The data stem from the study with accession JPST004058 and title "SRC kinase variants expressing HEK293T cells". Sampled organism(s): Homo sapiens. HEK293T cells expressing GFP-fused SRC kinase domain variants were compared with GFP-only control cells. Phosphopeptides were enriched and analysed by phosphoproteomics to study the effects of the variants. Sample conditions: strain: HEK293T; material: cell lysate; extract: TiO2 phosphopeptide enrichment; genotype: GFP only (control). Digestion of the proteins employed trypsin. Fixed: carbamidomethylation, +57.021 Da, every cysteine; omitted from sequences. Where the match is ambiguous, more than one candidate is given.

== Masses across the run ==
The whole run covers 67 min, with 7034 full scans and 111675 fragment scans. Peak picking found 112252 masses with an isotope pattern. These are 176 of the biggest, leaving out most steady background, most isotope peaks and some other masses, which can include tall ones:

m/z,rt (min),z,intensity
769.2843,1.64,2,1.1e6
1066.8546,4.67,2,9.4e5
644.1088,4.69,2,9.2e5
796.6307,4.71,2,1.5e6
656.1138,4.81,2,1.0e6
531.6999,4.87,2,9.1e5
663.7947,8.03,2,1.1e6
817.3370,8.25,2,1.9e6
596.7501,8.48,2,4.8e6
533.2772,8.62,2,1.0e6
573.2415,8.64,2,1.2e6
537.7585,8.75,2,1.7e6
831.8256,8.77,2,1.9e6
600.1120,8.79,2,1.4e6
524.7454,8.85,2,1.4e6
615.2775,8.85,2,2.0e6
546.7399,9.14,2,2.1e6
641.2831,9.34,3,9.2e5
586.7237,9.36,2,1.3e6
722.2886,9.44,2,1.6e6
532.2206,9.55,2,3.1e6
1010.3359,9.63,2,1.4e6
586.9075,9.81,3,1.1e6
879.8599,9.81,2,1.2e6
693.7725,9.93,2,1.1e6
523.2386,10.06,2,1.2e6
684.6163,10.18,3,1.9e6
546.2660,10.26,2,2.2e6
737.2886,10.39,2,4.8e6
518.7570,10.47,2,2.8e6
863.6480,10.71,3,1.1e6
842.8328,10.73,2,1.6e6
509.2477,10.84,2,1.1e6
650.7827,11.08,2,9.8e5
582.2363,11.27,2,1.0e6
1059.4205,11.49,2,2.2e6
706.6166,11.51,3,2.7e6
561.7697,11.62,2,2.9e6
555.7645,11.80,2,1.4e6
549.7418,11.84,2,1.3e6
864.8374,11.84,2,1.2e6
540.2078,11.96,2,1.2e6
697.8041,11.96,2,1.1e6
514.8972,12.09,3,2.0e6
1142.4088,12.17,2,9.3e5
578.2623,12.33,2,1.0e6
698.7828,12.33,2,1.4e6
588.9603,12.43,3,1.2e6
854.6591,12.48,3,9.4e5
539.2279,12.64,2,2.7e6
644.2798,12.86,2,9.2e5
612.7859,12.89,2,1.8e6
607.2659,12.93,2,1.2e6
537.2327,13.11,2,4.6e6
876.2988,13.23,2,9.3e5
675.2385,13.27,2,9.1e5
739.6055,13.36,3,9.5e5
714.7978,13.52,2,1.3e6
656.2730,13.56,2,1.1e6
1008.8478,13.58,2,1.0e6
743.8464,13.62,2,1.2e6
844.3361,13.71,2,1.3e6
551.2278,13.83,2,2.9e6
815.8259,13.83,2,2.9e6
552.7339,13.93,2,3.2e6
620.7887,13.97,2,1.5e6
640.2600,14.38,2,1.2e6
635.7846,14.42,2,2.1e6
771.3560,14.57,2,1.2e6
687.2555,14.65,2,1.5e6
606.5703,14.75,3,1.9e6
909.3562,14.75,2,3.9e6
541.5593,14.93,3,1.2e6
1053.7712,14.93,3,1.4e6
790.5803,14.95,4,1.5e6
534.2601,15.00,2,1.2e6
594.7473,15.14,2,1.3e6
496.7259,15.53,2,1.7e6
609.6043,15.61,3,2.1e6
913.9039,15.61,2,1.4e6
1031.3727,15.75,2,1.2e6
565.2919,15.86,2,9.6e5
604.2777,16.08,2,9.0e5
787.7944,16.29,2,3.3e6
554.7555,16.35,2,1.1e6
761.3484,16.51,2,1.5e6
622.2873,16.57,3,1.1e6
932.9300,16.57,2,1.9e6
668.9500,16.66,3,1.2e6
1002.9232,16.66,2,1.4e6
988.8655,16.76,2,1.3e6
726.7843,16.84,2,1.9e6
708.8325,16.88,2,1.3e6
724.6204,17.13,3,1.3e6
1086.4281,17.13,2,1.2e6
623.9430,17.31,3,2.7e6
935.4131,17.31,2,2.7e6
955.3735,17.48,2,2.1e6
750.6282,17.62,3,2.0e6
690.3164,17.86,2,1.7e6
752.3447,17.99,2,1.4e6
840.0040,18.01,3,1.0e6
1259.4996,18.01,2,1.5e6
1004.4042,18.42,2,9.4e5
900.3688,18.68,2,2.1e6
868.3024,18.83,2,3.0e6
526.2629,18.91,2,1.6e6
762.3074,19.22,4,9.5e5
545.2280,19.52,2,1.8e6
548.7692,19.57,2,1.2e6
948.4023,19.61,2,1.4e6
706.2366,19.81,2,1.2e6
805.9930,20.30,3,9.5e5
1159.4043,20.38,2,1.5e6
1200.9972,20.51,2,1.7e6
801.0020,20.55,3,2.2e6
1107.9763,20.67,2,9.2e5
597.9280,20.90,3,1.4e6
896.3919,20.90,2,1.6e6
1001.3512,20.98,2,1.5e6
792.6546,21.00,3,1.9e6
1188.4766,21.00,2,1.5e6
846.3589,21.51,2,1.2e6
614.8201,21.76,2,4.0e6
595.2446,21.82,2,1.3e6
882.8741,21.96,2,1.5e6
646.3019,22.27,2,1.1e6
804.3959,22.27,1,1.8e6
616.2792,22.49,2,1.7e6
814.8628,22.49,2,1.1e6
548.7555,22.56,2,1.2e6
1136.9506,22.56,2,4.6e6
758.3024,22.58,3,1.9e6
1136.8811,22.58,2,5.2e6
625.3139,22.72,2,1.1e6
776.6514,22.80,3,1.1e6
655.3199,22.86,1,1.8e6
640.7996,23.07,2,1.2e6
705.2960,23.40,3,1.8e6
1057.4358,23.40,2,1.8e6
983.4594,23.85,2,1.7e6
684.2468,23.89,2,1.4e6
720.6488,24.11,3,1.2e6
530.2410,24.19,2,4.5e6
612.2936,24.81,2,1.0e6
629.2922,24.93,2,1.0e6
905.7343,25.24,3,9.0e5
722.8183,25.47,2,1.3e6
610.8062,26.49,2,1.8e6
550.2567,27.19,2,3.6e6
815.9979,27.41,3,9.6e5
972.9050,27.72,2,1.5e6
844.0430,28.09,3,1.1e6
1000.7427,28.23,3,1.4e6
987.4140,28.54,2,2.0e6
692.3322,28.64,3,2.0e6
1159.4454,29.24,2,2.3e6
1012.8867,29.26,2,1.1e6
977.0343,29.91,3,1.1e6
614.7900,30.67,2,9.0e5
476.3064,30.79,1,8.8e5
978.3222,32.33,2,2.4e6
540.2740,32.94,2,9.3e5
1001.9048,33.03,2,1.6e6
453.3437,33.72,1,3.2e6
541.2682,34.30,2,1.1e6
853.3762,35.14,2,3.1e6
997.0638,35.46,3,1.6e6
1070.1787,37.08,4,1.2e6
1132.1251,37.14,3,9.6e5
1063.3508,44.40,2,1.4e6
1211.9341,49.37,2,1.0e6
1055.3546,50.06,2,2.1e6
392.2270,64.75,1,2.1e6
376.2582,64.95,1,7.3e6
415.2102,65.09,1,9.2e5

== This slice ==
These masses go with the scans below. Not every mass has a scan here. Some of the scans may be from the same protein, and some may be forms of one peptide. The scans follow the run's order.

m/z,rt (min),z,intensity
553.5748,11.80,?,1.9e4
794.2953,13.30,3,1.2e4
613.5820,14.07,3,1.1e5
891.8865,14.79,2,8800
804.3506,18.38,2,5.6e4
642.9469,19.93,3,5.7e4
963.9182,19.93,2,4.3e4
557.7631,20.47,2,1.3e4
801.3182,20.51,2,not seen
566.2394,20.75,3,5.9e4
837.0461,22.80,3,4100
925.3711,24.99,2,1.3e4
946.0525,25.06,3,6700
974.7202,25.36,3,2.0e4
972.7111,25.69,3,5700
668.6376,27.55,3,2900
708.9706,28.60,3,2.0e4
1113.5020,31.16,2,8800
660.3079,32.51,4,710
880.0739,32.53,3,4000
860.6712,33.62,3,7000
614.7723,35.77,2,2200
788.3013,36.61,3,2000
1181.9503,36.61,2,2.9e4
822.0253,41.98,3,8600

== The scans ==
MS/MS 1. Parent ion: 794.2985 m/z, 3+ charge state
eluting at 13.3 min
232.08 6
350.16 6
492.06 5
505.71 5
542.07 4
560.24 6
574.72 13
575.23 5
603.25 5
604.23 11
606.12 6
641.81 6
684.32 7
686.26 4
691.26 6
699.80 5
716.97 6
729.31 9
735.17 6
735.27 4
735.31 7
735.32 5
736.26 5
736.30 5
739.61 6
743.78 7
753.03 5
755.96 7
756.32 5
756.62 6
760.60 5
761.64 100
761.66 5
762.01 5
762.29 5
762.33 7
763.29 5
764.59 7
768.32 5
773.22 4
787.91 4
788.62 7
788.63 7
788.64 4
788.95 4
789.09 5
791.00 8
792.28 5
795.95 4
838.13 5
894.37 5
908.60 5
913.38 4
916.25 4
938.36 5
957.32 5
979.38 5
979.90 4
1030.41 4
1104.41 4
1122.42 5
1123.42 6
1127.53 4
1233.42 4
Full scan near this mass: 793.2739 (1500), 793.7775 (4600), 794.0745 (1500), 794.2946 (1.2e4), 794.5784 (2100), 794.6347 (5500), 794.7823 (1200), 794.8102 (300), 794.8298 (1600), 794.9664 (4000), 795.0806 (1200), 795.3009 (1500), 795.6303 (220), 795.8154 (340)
Top hit: HSTPSNSSNPS[Phospho]GPPS[Phospho]PNS[Phospho]PHR (45%); alternatively HSTPS[Phospho]NSSNPSGPPS[Phospho]PNS[Phospho]PHR (10%); alternatively HSTPSNS[Phospho]SNPSGPPS[Phospho]PNS[Phospho]PHR (5%); alternatively HSTPSNSS[Phospho]NPSGPPS[Phospho]PNS[Phospho]PHR (5%); alternatively anything else (35%)
Peaks accounted for, taking the likeliest candidate: [(574.72, "y9++"), (792.28, "y13++"), (1122.42, "y20++"), (686.26, "y12-H3PO4++"), (979.38, "y18-H3PO4++"), (894.37, "b9-H2O"), (761.64, "precursor-H3PO4+++"), (788.62, "precursor-NH3+++")]

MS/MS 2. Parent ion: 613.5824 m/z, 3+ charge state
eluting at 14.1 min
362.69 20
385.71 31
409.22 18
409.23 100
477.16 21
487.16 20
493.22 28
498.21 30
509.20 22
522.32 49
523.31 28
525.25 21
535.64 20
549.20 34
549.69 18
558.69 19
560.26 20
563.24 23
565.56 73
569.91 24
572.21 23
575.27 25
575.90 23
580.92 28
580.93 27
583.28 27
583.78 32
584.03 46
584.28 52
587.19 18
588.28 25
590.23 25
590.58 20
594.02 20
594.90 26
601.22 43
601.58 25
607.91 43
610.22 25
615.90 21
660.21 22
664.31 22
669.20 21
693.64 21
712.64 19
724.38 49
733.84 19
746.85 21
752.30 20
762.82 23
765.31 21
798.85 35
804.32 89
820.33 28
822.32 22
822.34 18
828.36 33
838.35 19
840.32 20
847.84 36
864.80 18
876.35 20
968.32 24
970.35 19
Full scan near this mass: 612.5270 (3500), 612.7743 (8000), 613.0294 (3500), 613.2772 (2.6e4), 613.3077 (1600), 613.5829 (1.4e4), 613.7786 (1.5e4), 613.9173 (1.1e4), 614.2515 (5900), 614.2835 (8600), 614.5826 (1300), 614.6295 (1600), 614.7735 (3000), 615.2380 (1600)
Top hit: GSSDGRGS[Phospho]DSESDLPHR (60%); alternatively GSSDGRGSDS[Phospho]ESDLPHR (25%); alternatively anything else (15%)
Peaks accounted for, taking the likeliest candidate: [(409.23, "y3"), (522.32, "y4"), (724.38, "y6"), (362.69, "y6++"), (804.32, "y14++"), (847.84, "y15++"), (565.56, "y15+++"), (798.85, "y15-H3PO4++"), (968.32, "b10-H2O"), (509.20, "b11-H3PO4++"), (610.22, "b13-H3PO4++"), (580.93, "precursor-H3PO4+++"), (607.91, "precursor-NH3+++")]

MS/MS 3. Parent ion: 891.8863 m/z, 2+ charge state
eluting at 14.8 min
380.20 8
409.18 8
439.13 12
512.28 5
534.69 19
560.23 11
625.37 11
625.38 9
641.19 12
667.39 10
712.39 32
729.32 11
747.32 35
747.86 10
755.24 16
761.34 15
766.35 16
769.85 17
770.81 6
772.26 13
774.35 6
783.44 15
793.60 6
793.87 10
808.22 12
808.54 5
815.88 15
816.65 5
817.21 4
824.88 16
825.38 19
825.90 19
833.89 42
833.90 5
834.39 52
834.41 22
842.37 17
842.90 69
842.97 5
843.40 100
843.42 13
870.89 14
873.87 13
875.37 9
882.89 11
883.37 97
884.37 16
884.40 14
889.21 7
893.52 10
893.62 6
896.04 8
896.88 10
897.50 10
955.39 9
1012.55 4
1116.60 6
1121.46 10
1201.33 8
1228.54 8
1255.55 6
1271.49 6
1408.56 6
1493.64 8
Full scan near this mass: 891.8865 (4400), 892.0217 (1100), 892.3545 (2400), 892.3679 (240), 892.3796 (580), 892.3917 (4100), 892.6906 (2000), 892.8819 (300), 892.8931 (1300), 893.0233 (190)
Top hit: TSTSNS[Phospho]NNNASLHEVK (45%); alternatively TSTS[Phospho]NSNNNASLHEVK (45%)
Peaks accounted for, taking the likeliest candidate: [(512.28, "y4"), (625.37, "y5"), (712.39, "y6"), (783.44, "y7"), (1493.64, "y13"), (747.32, "y13++"), (772.26, "b7"), (1271.49, "b12"), (1408.56, "b13"), (560.23, "b6-H3PO4"), (641.19, "b6-NH3"), (755.24, "b7-NH3"), (769.85, "b15-H3PO4++"), (842.90, "precursor-H3PO4++"), (882.89, "precursor-H2O++"), (883.37, "precursor-NH3++"), (380.20, "internal LHE"), (843.40, "precursor-H3PO4++ isotope")]

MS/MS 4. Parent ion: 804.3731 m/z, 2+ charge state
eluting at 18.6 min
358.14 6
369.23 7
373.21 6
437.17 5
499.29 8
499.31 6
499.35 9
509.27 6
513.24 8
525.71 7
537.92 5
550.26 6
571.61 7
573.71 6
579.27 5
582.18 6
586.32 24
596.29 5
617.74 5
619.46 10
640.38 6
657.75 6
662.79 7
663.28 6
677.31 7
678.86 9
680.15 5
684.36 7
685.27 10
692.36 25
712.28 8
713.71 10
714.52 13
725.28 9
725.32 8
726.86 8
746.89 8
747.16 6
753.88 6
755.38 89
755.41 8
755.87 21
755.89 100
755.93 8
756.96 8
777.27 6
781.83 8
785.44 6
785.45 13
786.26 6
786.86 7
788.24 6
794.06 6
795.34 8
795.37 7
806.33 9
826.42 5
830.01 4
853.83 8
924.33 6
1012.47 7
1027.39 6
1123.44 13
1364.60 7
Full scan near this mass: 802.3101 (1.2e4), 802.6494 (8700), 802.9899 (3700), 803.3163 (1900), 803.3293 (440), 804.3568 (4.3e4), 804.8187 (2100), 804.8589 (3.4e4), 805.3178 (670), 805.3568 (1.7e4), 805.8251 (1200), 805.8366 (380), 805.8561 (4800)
Top hit: no confident match

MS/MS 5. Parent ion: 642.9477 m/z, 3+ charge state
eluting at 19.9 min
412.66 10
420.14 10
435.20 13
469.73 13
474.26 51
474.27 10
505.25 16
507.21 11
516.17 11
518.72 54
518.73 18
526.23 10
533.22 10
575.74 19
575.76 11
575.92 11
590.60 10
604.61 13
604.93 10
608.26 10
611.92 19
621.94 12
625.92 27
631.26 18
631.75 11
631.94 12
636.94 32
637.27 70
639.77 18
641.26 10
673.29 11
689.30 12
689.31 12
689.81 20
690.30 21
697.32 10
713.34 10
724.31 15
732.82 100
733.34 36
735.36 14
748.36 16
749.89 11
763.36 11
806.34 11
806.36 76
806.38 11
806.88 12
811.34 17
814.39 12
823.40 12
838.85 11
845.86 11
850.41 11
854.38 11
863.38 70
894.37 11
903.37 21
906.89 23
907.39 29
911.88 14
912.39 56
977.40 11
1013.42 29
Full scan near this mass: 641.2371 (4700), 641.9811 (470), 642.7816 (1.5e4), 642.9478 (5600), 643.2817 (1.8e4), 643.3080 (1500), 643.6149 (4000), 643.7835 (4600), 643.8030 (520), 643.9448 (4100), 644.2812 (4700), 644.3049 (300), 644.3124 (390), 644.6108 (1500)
Top hit: NSNFSVQHPSSTS[Phospho]PTEK (90%)
Peaks accounted for: [(474.26, "y4"), (641.26, "y5"), (1013.42, "y9"), (507.21, "y9++"), (575.74, "y10++"), (639.77, "y11++"), (689.31, "y12++"), (732.82, "y13++"), (806.36, "y14++"), (863.38, "y15++"), (575.92, "y15+++"), (906.89, "y16++"), (604.93, "y16+++"), (811.34, "y7-H2O"), (631.26, "y11-NH3++"), (724.31, "y13-NH3++"), (814.39, "y15-H3PO4++"), (854.38, "y15-H2O++"), (636.94, "precursor-H2O+++"), (637.27, "precursor-NH3+++"), (907.39, "y16++ isotope")]

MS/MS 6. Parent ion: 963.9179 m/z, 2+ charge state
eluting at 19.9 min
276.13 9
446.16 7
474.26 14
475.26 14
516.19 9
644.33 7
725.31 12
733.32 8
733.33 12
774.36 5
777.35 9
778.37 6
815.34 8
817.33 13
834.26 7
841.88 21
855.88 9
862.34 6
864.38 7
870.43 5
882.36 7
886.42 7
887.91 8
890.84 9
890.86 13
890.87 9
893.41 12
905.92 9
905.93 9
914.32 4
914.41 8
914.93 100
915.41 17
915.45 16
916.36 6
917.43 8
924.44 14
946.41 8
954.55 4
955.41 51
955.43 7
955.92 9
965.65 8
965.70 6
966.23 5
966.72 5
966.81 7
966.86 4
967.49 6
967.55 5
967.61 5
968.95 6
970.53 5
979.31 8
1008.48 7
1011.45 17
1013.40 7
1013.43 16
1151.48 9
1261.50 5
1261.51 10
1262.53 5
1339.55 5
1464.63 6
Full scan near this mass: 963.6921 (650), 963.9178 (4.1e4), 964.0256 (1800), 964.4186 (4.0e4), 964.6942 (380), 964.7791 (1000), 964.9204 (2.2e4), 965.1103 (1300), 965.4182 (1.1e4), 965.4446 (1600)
Top hit: NSNFSVQHPSSTS[Phospho]PTEK (65%); alternatively NSNFSVQHPS[Phospho]STSPTEK (10%); alternatively NSNFSVQHPSS[Phospho]TSPTEK (10%); alternatively NSNFSVQHPSST[Phospho]SPTEK (5%)
Peaks accounted for, taking the likeliest candidate: [(474.26, "y4"), (916.36, "y8"), (1013.43, "y9"), (1464.63, "y13"), (777.35, "b7"), (914.41, "b8"), (1011.45, "b9"), (890.86, "b16++"), (644.33, "y6-H3PO4"), (915.45, "y9-H3PO4"), (1261.51, "y11-NH3"), (446.16, "b4-NH3"), (817.33, "b15-H2O++"), (841.88, "b16-H3PO4++"), (882.36, "b16-NH3++"), (886.42, "a8"), (914.93, "precursor-H3PO4++"), (955.41, "precursor-NH3++")]

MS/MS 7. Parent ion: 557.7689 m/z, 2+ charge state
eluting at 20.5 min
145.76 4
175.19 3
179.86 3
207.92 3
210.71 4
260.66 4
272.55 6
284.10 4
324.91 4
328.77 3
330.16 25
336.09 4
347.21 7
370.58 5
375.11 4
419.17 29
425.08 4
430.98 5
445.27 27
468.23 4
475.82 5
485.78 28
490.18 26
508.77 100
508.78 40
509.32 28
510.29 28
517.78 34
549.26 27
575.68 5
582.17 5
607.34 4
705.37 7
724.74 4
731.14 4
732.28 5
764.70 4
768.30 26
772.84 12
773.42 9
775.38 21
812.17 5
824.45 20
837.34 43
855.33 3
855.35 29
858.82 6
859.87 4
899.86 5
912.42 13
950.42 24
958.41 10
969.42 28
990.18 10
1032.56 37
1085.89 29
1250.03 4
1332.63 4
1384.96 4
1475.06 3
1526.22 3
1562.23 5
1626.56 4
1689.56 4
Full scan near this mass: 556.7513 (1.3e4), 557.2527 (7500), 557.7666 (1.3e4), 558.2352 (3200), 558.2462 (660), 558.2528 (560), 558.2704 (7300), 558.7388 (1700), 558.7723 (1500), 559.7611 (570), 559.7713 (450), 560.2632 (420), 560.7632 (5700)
Top hit: RS[Phospho]PSPYSLK (65%); alternatively RSPS[Phospho]PYSLK (30%)
Peaks accounted for, taking the likeliest candidate: [(510.29, "y4"), (607.34, "y5"), (768.30, "b6"), (855.33, "b7"), (773.42, "y7-H2O"), (490.18, "b4-H2O"), (837.34, "b7-H2O"), (419.17, "b7-H2O++"), (950.42, "b8-H2O"), (508.78, "precursor-H3PO4++"), (549.26, "precursor-NH3++")]

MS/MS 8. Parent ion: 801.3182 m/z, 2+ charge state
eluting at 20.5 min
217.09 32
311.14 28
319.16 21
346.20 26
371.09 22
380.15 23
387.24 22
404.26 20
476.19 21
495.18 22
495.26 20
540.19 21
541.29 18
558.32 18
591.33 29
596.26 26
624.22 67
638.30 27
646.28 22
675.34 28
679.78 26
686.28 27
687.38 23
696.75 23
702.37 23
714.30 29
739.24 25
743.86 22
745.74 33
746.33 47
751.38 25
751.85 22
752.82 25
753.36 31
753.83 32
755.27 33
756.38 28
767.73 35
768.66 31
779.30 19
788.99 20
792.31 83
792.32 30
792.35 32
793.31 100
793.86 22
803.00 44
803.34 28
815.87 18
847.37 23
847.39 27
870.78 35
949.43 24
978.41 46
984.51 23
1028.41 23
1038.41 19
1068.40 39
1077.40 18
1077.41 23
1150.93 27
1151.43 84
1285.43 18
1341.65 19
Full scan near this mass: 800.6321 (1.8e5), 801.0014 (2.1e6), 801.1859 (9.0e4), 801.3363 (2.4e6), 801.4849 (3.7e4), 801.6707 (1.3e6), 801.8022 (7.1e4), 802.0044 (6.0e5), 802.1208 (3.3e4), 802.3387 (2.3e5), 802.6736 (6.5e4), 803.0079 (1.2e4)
Top hit: DYTDESEHATYDR (60%); alternatively anything else (40%)
Peaks accounted for: [(978.41, "y8"), (380.15, "b3"), (624.22, "b5"), (792.31, "precursor-H2O++")]

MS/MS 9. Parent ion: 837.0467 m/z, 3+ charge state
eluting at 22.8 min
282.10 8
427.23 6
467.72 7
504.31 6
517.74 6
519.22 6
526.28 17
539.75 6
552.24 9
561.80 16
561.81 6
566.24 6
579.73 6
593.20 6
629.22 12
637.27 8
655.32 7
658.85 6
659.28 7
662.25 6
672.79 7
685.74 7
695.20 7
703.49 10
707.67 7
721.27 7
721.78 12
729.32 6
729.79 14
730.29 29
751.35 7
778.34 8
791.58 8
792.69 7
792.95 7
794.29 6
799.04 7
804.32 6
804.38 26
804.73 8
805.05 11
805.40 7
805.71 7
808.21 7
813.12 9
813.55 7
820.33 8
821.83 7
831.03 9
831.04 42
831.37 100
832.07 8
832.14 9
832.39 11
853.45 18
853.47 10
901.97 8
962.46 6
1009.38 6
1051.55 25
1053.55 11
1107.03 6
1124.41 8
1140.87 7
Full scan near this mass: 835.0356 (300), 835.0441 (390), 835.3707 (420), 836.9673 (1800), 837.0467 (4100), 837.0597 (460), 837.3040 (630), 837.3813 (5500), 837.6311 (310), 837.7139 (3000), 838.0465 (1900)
Top hit: QEARS[Phospho]DKS[Phospho]PDLAPTPAPQSTPR (60%); alternatively anything else (40%)
Peaks accounted for: [(853.45, "y8"), (427.23, "y8++"), (1051.55, "y10"), (526.28, "y10++"), (561.80, "y11++"), (729.79, "b12++"), (629.22, "b10-NH3++"), (685.74, "b11-NH3++"), (721.27, "b12-NH3++"), (729.32, "b13-H3PO4++"), (820.33, "b14-NH3++"), (804.38, "precursor-H3PO4+++"), (831.04, "precursor-H2O+++"), (831.37, "precursor-NH3+++"), (721.78, "b12-NH3++ isotope")]

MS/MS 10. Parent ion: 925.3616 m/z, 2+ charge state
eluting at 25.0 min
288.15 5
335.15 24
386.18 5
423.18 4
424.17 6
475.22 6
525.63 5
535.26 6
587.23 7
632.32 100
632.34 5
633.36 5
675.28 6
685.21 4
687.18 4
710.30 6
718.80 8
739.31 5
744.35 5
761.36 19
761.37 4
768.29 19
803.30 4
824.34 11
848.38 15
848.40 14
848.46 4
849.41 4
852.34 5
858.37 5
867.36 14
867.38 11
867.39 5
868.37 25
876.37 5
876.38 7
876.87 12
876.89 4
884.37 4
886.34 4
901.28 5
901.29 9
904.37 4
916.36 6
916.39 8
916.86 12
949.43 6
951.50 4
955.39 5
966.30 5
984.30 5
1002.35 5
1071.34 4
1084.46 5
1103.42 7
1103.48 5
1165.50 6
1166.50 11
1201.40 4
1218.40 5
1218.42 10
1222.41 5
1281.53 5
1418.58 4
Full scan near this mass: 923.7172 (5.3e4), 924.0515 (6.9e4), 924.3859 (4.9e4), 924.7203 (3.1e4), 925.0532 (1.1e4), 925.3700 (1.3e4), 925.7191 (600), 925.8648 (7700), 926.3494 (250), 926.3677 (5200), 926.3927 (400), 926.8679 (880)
Top hit: DSISS[Phospho]DSETSEPLSCR (80%); alternatively DSIS[Phospho]SDSETSEPLSCR (20%)
Peaks accounted for, taking the likeliest candidate: [(335.15, "y2"), (535.26, "y4"), (632.32, "y5"), (761.36, "y6"), (848.40, "y7"), (949.43, "y8"), (475.22, "y8++"), (1165.50, "y10"), (824.34, "y14++"), (685.21, "b6"), (901.28, "b8"), (1218.40, "b11"), (675.28, "y12-H3PO4++"), (718.80, "y13-H3PO4++"), (587.23, "b6-H3PO4"), (803.30, "b8-H3PO4"), (904.37, "b9-H3PO4"), (984.30, "b9-H2O"), (1071.34, "b10-H2O"), (288.15, "a3"), (876.38, "precursor-H3PO4++"), (916.36, "precursor-H2O++"), (916.86, "precursor-NH3++"), (876.87, "precursor-H3PO4++ isotope")]

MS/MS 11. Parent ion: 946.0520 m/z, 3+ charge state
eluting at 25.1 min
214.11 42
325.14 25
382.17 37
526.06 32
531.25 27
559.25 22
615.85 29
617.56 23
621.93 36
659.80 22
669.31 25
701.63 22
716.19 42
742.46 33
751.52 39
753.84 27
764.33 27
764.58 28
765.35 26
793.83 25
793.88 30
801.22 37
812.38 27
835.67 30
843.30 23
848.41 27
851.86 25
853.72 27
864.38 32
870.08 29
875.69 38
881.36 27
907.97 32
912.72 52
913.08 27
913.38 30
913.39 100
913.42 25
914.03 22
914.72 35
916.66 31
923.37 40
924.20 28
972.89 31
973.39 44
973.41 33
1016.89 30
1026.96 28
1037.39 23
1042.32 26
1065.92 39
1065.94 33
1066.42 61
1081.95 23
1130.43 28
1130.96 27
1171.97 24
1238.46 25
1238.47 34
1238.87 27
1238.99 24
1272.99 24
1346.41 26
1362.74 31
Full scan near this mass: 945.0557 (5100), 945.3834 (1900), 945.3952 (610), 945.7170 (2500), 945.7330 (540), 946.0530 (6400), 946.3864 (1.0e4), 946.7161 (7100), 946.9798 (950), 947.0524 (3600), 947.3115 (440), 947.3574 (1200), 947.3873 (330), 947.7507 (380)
Top hit: VNFSEEGETEEDDQDSSHSS[Phospho]VTTVK (20%); alternatively VNFSEEGETEEDDQDS[Phospho]SHSSVTTVK (10%); alternatively VNFSEEGETEEDDQDSSHS[Phospho]SVTTVK (10%); alternatively VNFSEEGETEEDDQDSS[Phospho]HSSVTTVK (10%); alternatively anything else (50%)
Peaks accounted for, taking the likeliest candidate: [(972.89, "y17++"), (1037.39, "y18++"), (1065.92, "y19++"), (1130.43, "y20++"), (1238.47, "y22++"), (913.38, "y16-H2O++"), (559.25, "b5-H2O"), (913.39, "precursor-H3PO4+++"), (973.39, "y17++ isotope"), (1066.42, "y19++ isotope")]

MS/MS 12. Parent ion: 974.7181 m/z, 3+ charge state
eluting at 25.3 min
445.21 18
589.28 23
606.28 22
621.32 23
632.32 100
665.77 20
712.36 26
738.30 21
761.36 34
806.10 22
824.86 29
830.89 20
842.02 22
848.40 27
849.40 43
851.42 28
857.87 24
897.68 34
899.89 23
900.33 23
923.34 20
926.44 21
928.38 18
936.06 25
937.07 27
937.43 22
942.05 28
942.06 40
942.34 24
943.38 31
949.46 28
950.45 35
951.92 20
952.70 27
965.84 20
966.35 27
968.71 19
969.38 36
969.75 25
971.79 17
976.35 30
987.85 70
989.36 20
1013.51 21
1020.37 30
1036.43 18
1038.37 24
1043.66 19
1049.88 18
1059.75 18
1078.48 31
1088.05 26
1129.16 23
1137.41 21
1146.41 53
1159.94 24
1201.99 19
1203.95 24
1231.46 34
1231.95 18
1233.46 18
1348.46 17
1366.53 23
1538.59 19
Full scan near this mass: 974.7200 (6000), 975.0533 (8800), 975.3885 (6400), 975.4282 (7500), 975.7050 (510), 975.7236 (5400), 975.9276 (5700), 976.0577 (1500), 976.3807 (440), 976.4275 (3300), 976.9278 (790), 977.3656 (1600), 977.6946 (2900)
Top hit: no peptide assigned

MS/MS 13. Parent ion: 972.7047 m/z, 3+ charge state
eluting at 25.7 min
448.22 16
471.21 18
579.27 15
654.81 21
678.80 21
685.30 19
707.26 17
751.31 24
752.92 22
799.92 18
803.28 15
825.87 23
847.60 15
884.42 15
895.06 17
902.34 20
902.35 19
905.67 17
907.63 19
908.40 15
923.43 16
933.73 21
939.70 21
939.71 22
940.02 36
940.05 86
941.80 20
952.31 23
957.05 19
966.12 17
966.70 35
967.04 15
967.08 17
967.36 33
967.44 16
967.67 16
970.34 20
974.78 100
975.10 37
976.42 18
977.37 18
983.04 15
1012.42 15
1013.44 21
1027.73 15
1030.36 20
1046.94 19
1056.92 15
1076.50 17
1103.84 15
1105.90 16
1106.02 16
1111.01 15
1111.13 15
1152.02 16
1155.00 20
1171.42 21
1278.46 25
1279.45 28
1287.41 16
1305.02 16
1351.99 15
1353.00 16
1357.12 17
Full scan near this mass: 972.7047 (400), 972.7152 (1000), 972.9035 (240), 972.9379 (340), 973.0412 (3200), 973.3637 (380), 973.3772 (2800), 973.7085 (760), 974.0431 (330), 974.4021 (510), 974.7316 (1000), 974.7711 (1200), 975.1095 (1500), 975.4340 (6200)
Top hit: VNFSEEGETEEDDQDSS[Phospho]HSS[Phospho]VTTVK (10%); alternatively VNFSEEGETEEDDQDS[Phospho]SHSS[Phospho]VTTVK (10%); alternatively VNFSEEGETEEDDQDS[Phospho]S[Phospho]HSSVTTVK (5%); alternatively VNFSEEGETEEDDQDS[Phospho]SHS[Phospho]SVTTVK (5%); alternatively anything else (70%)
Peaks accounted for, taking the likeliest candidate: [(1105.90, "y19++"), (1278.46, "y22++"), (1351.99, "y23++"), (448.22, "b4"), (1056.92, "y19-H3PO4++"), (940.05, "precursor-H3PO4+++"), (966.70, "precursor-H2O+++"), (967.04, "precursor-NH3+++")]

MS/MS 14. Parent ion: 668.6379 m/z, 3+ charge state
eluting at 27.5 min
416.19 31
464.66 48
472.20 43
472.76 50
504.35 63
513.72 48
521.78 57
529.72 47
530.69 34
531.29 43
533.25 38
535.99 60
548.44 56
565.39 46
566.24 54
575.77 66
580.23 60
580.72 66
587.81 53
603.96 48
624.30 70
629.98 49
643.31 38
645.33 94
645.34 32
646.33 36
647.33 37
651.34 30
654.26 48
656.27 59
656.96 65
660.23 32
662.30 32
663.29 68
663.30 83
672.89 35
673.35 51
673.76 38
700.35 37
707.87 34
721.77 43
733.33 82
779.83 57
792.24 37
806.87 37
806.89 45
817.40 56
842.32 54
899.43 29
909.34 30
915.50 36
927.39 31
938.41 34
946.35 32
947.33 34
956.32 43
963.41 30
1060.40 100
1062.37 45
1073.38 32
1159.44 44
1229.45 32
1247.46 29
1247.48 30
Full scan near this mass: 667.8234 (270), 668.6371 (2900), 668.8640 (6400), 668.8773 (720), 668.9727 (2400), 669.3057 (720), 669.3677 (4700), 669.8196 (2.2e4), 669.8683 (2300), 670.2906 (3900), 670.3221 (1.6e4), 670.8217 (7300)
Top hit: KFPASNISVNDATS[Phospho]SEEK (45%); alternatively KFPASNISVNDATSS[Phospho]EEK (35%); alternatively KFPASNISVNDAT[Phospho]SSEEK (15%)
Peaks accounted for, taking the likeliest candidate: [(946.35, "y8"), (1060.40, "y9"), (530.69, "y9++"), (1159.44, "y10"), (580.23, "y10++"), (938.41, "y17++"), (531.29, "b5"), (645.33, "b6"), (472.76, "b9++"), (673.35, "b13++"), (662.30, "y6-H3PO4"), (733.33, "y7-H3PO4"), (464.66, "y8-H2O++"), (1229.45, "y11-NH3"), (707.87, "b14-H3PO4++"), (580.72, "y10++ isotope")]

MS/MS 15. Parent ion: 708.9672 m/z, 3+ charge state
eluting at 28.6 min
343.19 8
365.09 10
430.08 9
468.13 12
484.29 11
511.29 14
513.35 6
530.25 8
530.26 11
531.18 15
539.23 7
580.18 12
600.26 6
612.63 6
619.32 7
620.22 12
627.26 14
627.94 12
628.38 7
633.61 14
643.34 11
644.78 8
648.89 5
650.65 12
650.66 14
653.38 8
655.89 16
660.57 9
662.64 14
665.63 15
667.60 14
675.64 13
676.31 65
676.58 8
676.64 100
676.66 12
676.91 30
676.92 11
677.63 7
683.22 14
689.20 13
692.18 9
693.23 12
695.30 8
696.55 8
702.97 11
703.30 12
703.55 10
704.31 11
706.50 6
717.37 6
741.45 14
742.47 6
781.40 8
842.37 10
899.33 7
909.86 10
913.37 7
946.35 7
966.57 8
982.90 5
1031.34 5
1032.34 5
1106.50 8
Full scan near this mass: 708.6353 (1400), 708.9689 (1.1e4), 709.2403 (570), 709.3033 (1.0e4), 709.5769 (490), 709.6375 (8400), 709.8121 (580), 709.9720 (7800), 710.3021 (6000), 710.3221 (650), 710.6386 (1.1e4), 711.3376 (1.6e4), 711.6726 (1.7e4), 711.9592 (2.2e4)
Top hit: not identified

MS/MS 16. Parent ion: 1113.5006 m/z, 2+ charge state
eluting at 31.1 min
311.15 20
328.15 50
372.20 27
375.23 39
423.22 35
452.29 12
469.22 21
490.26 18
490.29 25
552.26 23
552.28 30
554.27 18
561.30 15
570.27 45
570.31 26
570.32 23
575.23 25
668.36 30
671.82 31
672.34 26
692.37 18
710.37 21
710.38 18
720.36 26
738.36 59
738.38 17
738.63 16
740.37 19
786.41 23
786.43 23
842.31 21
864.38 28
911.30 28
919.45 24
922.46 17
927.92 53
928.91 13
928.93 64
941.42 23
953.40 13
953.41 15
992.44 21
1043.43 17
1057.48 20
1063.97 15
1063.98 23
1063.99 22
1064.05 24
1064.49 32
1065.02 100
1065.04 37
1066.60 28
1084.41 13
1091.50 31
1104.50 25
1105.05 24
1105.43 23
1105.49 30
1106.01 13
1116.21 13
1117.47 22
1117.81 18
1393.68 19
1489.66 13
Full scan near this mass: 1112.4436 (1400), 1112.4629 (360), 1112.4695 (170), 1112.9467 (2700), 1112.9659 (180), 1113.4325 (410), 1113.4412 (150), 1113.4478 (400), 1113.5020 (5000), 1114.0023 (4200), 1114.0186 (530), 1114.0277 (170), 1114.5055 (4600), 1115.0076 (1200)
Top hit: LEEPTPAPSTSYS[Phospho]PQADSLR (98%)
Peaks accounted for: [(375.23, "y3"), (490.26, "y4"), (561.30, "y5"), (786.41, "y7"), (953.41, "y8"), (927.92, "y17++"), (992.44, "y18++"), (469.22, "b4"), (570.27, "b5"), (738.36, "b7"), (922.46, "b9"), (672.34, "y6-NH3"), (552.26, "b5-H2O"), (720.36, "b7-H2O"), (710.37, "a7"), (1064.49, "precursor-H3PO4++"), (1104.50, "precursor-H2O++"), (328.15, "internal EPT")]

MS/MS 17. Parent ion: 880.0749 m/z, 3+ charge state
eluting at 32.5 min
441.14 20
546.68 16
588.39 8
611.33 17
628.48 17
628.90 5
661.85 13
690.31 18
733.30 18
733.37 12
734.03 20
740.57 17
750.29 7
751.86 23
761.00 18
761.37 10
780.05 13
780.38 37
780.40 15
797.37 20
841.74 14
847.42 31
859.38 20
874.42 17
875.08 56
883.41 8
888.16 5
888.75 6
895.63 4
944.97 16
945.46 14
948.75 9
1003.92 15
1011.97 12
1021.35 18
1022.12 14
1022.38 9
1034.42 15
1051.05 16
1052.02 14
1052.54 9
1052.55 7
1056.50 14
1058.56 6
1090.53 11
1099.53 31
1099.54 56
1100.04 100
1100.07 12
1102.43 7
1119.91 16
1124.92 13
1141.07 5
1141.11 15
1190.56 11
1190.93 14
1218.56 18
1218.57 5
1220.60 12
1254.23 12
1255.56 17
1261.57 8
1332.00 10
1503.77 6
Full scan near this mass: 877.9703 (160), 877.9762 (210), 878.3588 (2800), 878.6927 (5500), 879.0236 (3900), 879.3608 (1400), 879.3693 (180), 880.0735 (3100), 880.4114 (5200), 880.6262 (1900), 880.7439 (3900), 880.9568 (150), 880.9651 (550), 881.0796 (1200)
Top hit: TTGT[Phospho]PPDSSLVTYELHSRPEQDK (80%); alternatively anything else (20%)
Peaks accounted for: [(751.86, "y12++"), (944.97, "y16++"), (1099.54, "y19++"), (1218.56, "y21++"), (441.14, "b4"), (1011.97, "b18++"), (1220.60, "y10-H2O"), (1090.53, "y19-H2O++"), (1141.07, "y20-H3PO4++"), (847.42, "precursor-H3PO4+++"), (1100.04, "y19++ isotope")]

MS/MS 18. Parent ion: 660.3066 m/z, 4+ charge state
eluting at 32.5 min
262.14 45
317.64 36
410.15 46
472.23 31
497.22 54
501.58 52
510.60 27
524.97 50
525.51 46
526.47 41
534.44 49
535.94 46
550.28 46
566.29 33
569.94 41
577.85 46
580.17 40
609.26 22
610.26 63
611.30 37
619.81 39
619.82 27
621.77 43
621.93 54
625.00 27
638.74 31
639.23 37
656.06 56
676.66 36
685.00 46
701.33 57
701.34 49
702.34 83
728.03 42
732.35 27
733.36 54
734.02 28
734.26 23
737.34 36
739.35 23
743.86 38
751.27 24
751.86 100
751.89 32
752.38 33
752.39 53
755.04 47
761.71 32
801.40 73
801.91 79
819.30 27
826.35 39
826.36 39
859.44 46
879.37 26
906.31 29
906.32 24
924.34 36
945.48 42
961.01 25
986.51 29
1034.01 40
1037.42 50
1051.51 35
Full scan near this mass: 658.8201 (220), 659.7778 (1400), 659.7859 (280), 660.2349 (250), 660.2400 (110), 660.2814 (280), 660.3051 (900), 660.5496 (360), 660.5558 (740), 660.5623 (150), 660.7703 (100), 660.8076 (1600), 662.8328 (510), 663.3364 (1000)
Top hit: TTGT[Phospho]PPDSSLVTYELHSRPEQDK (45%); alternatively T[Phospho]TGTPPDSSLVTYELHSRPEQDK (20%); alternatively TTGTPPDS[Phospho]SLVTYELHSRPEQDK (10%); alternatively TT[Phospho]GTPPDSSLVTYELHSRPEQDK (10%); alternatively anything else (15%)
Peaks accounted for, taking the likeliest candidate: [(262.14, "y2"), (859.44, "y7"), (619.81, "y10++"), (701.34, "y11++"), (751.86, "y12++"), (501.58, "y12+++"), (801.40, "y13++"), (733.36, "y19+++"), (924.34, "b9"), (1037.42, "b10"), (611.30, "y10-NH3++"), (819.30, "b8-H2O"), (826.36, "b9-H3PO4"), (906.32, "b9-H2O"), (656.06, "precursor-NH3++++"), (801.91, "y13++ isotope")]

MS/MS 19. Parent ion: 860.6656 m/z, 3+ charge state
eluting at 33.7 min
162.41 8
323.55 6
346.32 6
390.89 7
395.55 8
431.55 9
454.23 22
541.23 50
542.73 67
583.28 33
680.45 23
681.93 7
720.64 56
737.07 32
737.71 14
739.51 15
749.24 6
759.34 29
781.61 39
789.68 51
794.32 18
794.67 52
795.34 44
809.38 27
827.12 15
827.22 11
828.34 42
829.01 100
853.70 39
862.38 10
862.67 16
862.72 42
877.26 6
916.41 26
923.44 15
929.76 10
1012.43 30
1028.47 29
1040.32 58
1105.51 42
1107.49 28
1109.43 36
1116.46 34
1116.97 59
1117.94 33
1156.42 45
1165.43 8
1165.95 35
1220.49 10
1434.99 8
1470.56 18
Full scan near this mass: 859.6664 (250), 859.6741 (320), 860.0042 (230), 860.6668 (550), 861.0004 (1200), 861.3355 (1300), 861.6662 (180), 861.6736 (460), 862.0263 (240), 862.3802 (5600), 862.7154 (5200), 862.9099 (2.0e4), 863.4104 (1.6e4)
Top hit: SYIGSNHSS[Phospho]LGSMS[Phospho]PSNMEGYSK (35%); alternatively SYIGSNHS[Phospho]SLGSMS[Phospho]PSNMEGYSK (25%); alternatively SYIGSNHSSLGS[Phospho]MS[Phospho]PSNMEGYSK (15%); alternatively anything else (25%)
Peaks accounted for, taking the likeliest candidate: [(454.23, "y4"), (583.28, "y5"), (828.34, "y7"), (1012.43, "y9"), (1165.43, "y21++"), (759.34, "b7"), (541.23, "y10-H3PO4++"), (1116.46, "y21-H3PO4++"), (1156.42, "y21-H2O++"), (1028.47, "b10-H3PO4"), (1109.43, "b10-NH3"), (1470.56, "b14-H3PO4")]

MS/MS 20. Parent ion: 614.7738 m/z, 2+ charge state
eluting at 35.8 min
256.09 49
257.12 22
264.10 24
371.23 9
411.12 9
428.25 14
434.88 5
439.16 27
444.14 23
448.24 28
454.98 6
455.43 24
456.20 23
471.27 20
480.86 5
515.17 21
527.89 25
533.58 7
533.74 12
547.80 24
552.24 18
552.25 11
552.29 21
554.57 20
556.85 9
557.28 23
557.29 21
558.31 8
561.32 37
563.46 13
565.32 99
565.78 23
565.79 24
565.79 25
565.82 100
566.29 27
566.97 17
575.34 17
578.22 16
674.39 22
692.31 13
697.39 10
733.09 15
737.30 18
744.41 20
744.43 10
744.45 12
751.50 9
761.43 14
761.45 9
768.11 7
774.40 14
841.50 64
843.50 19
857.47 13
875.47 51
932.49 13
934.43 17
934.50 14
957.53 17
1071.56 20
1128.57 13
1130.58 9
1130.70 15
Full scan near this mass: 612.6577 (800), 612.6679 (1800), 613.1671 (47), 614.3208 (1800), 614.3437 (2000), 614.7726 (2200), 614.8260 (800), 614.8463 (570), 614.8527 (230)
Top hit: S[Phospho]EGNSLICLR (99%)
Peaks accounted for: [(561.32, "y4"), (761.43, "y6"), (875.47, "y7"), (932.49, "y8"), (857.47, "y7-H2O"), (565.79, "precursor-H3PO4++"), (566.29, "precursor-H3PO4++ isotope")]

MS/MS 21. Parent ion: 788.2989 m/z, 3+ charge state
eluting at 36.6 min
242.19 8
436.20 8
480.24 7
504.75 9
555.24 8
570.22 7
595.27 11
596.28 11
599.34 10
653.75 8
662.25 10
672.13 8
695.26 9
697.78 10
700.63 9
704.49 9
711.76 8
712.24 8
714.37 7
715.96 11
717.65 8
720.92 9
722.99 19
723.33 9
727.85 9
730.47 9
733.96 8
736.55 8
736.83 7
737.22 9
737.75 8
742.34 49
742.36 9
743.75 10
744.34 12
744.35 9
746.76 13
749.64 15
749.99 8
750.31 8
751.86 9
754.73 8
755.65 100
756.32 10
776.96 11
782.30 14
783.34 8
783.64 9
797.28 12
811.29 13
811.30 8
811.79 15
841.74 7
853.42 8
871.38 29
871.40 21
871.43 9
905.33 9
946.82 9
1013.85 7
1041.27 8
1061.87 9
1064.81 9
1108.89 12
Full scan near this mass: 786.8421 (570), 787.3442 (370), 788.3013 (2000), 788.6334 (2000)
Top hit: LKLEDDS[Phospho]EES[Phospho]DAEFDEGFK (99%)
Peaks accounted for: [(480.24, "y4"), (595.27, "y5"), (742.34, "y6"), (871.38, "y7"), (436.20, "y7++"), (242.19, "b2"), (599.34, "b5"), (714.37, "b6"), (570.22, "b9++"), (746.76, "b12++"), (811.29, "b13++"), (1108.89, "b18++"), (662.25, "b11-H3PO4++"), (697.78, "b12-H3PO4++"), (737.75, "b12-H2O++"), (755.65, "precursor-H3PO4+++"), (782.30, "precursor-H2O+++"), (811.79, "b13++ isotope")]

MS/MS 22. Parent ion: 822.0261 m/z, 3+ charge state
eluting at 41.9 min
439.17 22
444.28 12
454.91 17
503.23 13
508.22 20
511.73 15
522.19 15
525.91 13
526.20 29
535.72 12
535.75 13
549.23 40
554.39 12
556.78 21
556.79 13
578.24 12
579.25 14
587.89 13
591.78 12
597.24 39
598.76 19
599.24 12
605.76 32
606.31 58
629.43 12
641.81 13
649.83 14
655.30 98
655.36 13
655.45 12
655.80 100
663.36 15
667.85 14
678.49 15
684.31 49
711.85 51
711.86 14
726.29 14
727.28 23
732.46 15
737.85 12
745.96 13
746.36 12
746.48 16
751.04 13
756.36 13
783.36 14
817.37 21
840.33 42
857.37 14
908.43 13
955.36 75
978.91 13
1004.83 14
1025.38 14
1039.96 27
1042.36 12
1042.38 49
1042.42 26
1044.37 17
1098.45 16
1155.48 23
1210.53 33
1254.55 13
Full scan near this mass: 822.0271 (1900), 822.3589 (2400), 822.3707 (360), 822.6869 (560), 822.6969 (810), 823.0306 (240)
Top hit: [Gln->pyro-Glu]-QSGSFRYLQGM[Oxidation]LEAGEGGAPS[Phospho]SR (20%); alternatively [Gln->pyro-Glu]-QSGSFRYLQGM[Oxidation]LEAGEGGAPSS[Phospho]R (15%); alternatively [Gln->pyro-Glu]-QSGSFRY[Phospho]LQGM[Oxidation]LEAGEGGAPSSR (10%); alternatively [Gln->pyro-Glu]-QS[Phospho]GSFRYLQGM[Oxidation]LEAGEGGAPSSR (10%); alternatively anything else (45%)
Peaks accounted for, taking the likeliest candidate: [(526.20, "y4"), (597.24, "y5"), (840.33, "y8"), (549.23, "y11++"), (1210.53, "y12"), (605.76, "y12++"), (1254.55, "b11"), (684.31, "b12++")]

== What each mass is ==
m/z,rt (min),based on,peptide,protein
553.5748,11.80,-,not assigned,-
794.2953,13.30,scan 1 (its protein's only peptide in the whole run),HSTPSNSSNPS[Phospho]GPPS[Phospho]PNS[Phospho]PHR (only a guess),"CDC42BPB, if the peptide is right (rests on one peptide)"
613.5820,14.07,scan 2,GSSDGRGS[Phospho]DSESDLPHR (site uncertain),LIMCH1
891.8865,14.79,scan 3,TSTSNS[Phospho]NNNASLHEVK (site uncertain),CCDC88A
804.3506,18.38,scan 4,not assigned,-
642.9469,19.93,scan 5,NSNFSVQHPSSTS[Phospho]PTEK,ERCC6
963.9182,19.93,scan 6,NSNFSVQHPSSTS[Phospho]PTEK (site uncertain),ERCC6
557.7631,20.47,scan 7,RS[Phospho]PSPYSLK (site uncertain),BRPF3
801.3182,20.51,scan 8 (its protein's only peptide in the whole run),DYTDESEHATYDR (uncertain),"ANO3, if the peptide is right (rests on one peptide)"
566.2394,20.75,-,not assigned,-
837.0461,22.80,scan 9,QEARS[Phospho]DKS[Phospho]PDLAPTPAPQSTPR (uncertain),"EIF2A, if the peptide is right"
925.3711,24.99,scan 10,DSISS[Phospho]DSETSEPLSCR (site uncertain),KDM4A
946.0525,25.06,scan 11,VNFSEEGETEEDDQDSSHSS[Phospho]VTTVK (only a guess),"TOR1AIP1, if the peptide is right"
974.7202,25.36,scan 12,not assigned,-
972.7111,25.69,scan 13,VNFSEEGETEEDDQDSS[Phospho]HSS[Phospho]VTTVK (only a guess),"TOR1AIP1, if the peptide is right"
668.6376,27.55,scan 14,KFPASNISVNDATS[Phospho]SEEK (site uncertain),ERCC6
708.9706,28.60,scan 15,not assigned,-
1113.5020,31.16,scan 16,LEEPTPAPSTSYS[Phospho]PQADSLR,TJP1
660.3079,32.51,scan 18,TTGT[Phospho]PPDSSLVTYELHSRPEQDK (site uncertain),DCTN2
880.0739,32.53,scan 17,TTGT[Phospho]PPDSSLVTYELHSRPEQDK (uncertain),"DCTN2, if the peptide is right"
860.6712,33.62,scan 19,SYIGSNHSS[Phospho]LGSMS[Phospho]PSNMEGYSK (only a guess),"CXADR, if the peptide is right"
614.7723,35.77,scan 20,S[Phospho]EGNSLICLR,WDCP
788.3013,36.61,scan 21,LKLEDDS[Phospho]EES[Phospho]DAEFDEGFK,ERCC6
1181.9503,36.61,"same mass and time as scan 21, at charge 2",LKLEDDS[Phospho]EES[Phospho]DAEFDEGFK,ERCC6
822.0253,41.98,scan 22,[Gln->pyro-Glu]-QSGSFRYLQGM[Oxidation]LEAGEGGAPS[Phospho]SR (only a guess),"PDLIM4, if the peptide is right"

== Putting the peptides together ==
- Scans 5, 6, 14 and 21: 3 peptides of DNA excision repair protein ERCC-6 (ERCC6, Q03468). These scans cover residues 480-498, 1055-1072 and 1336-1352 of its 1493 residues.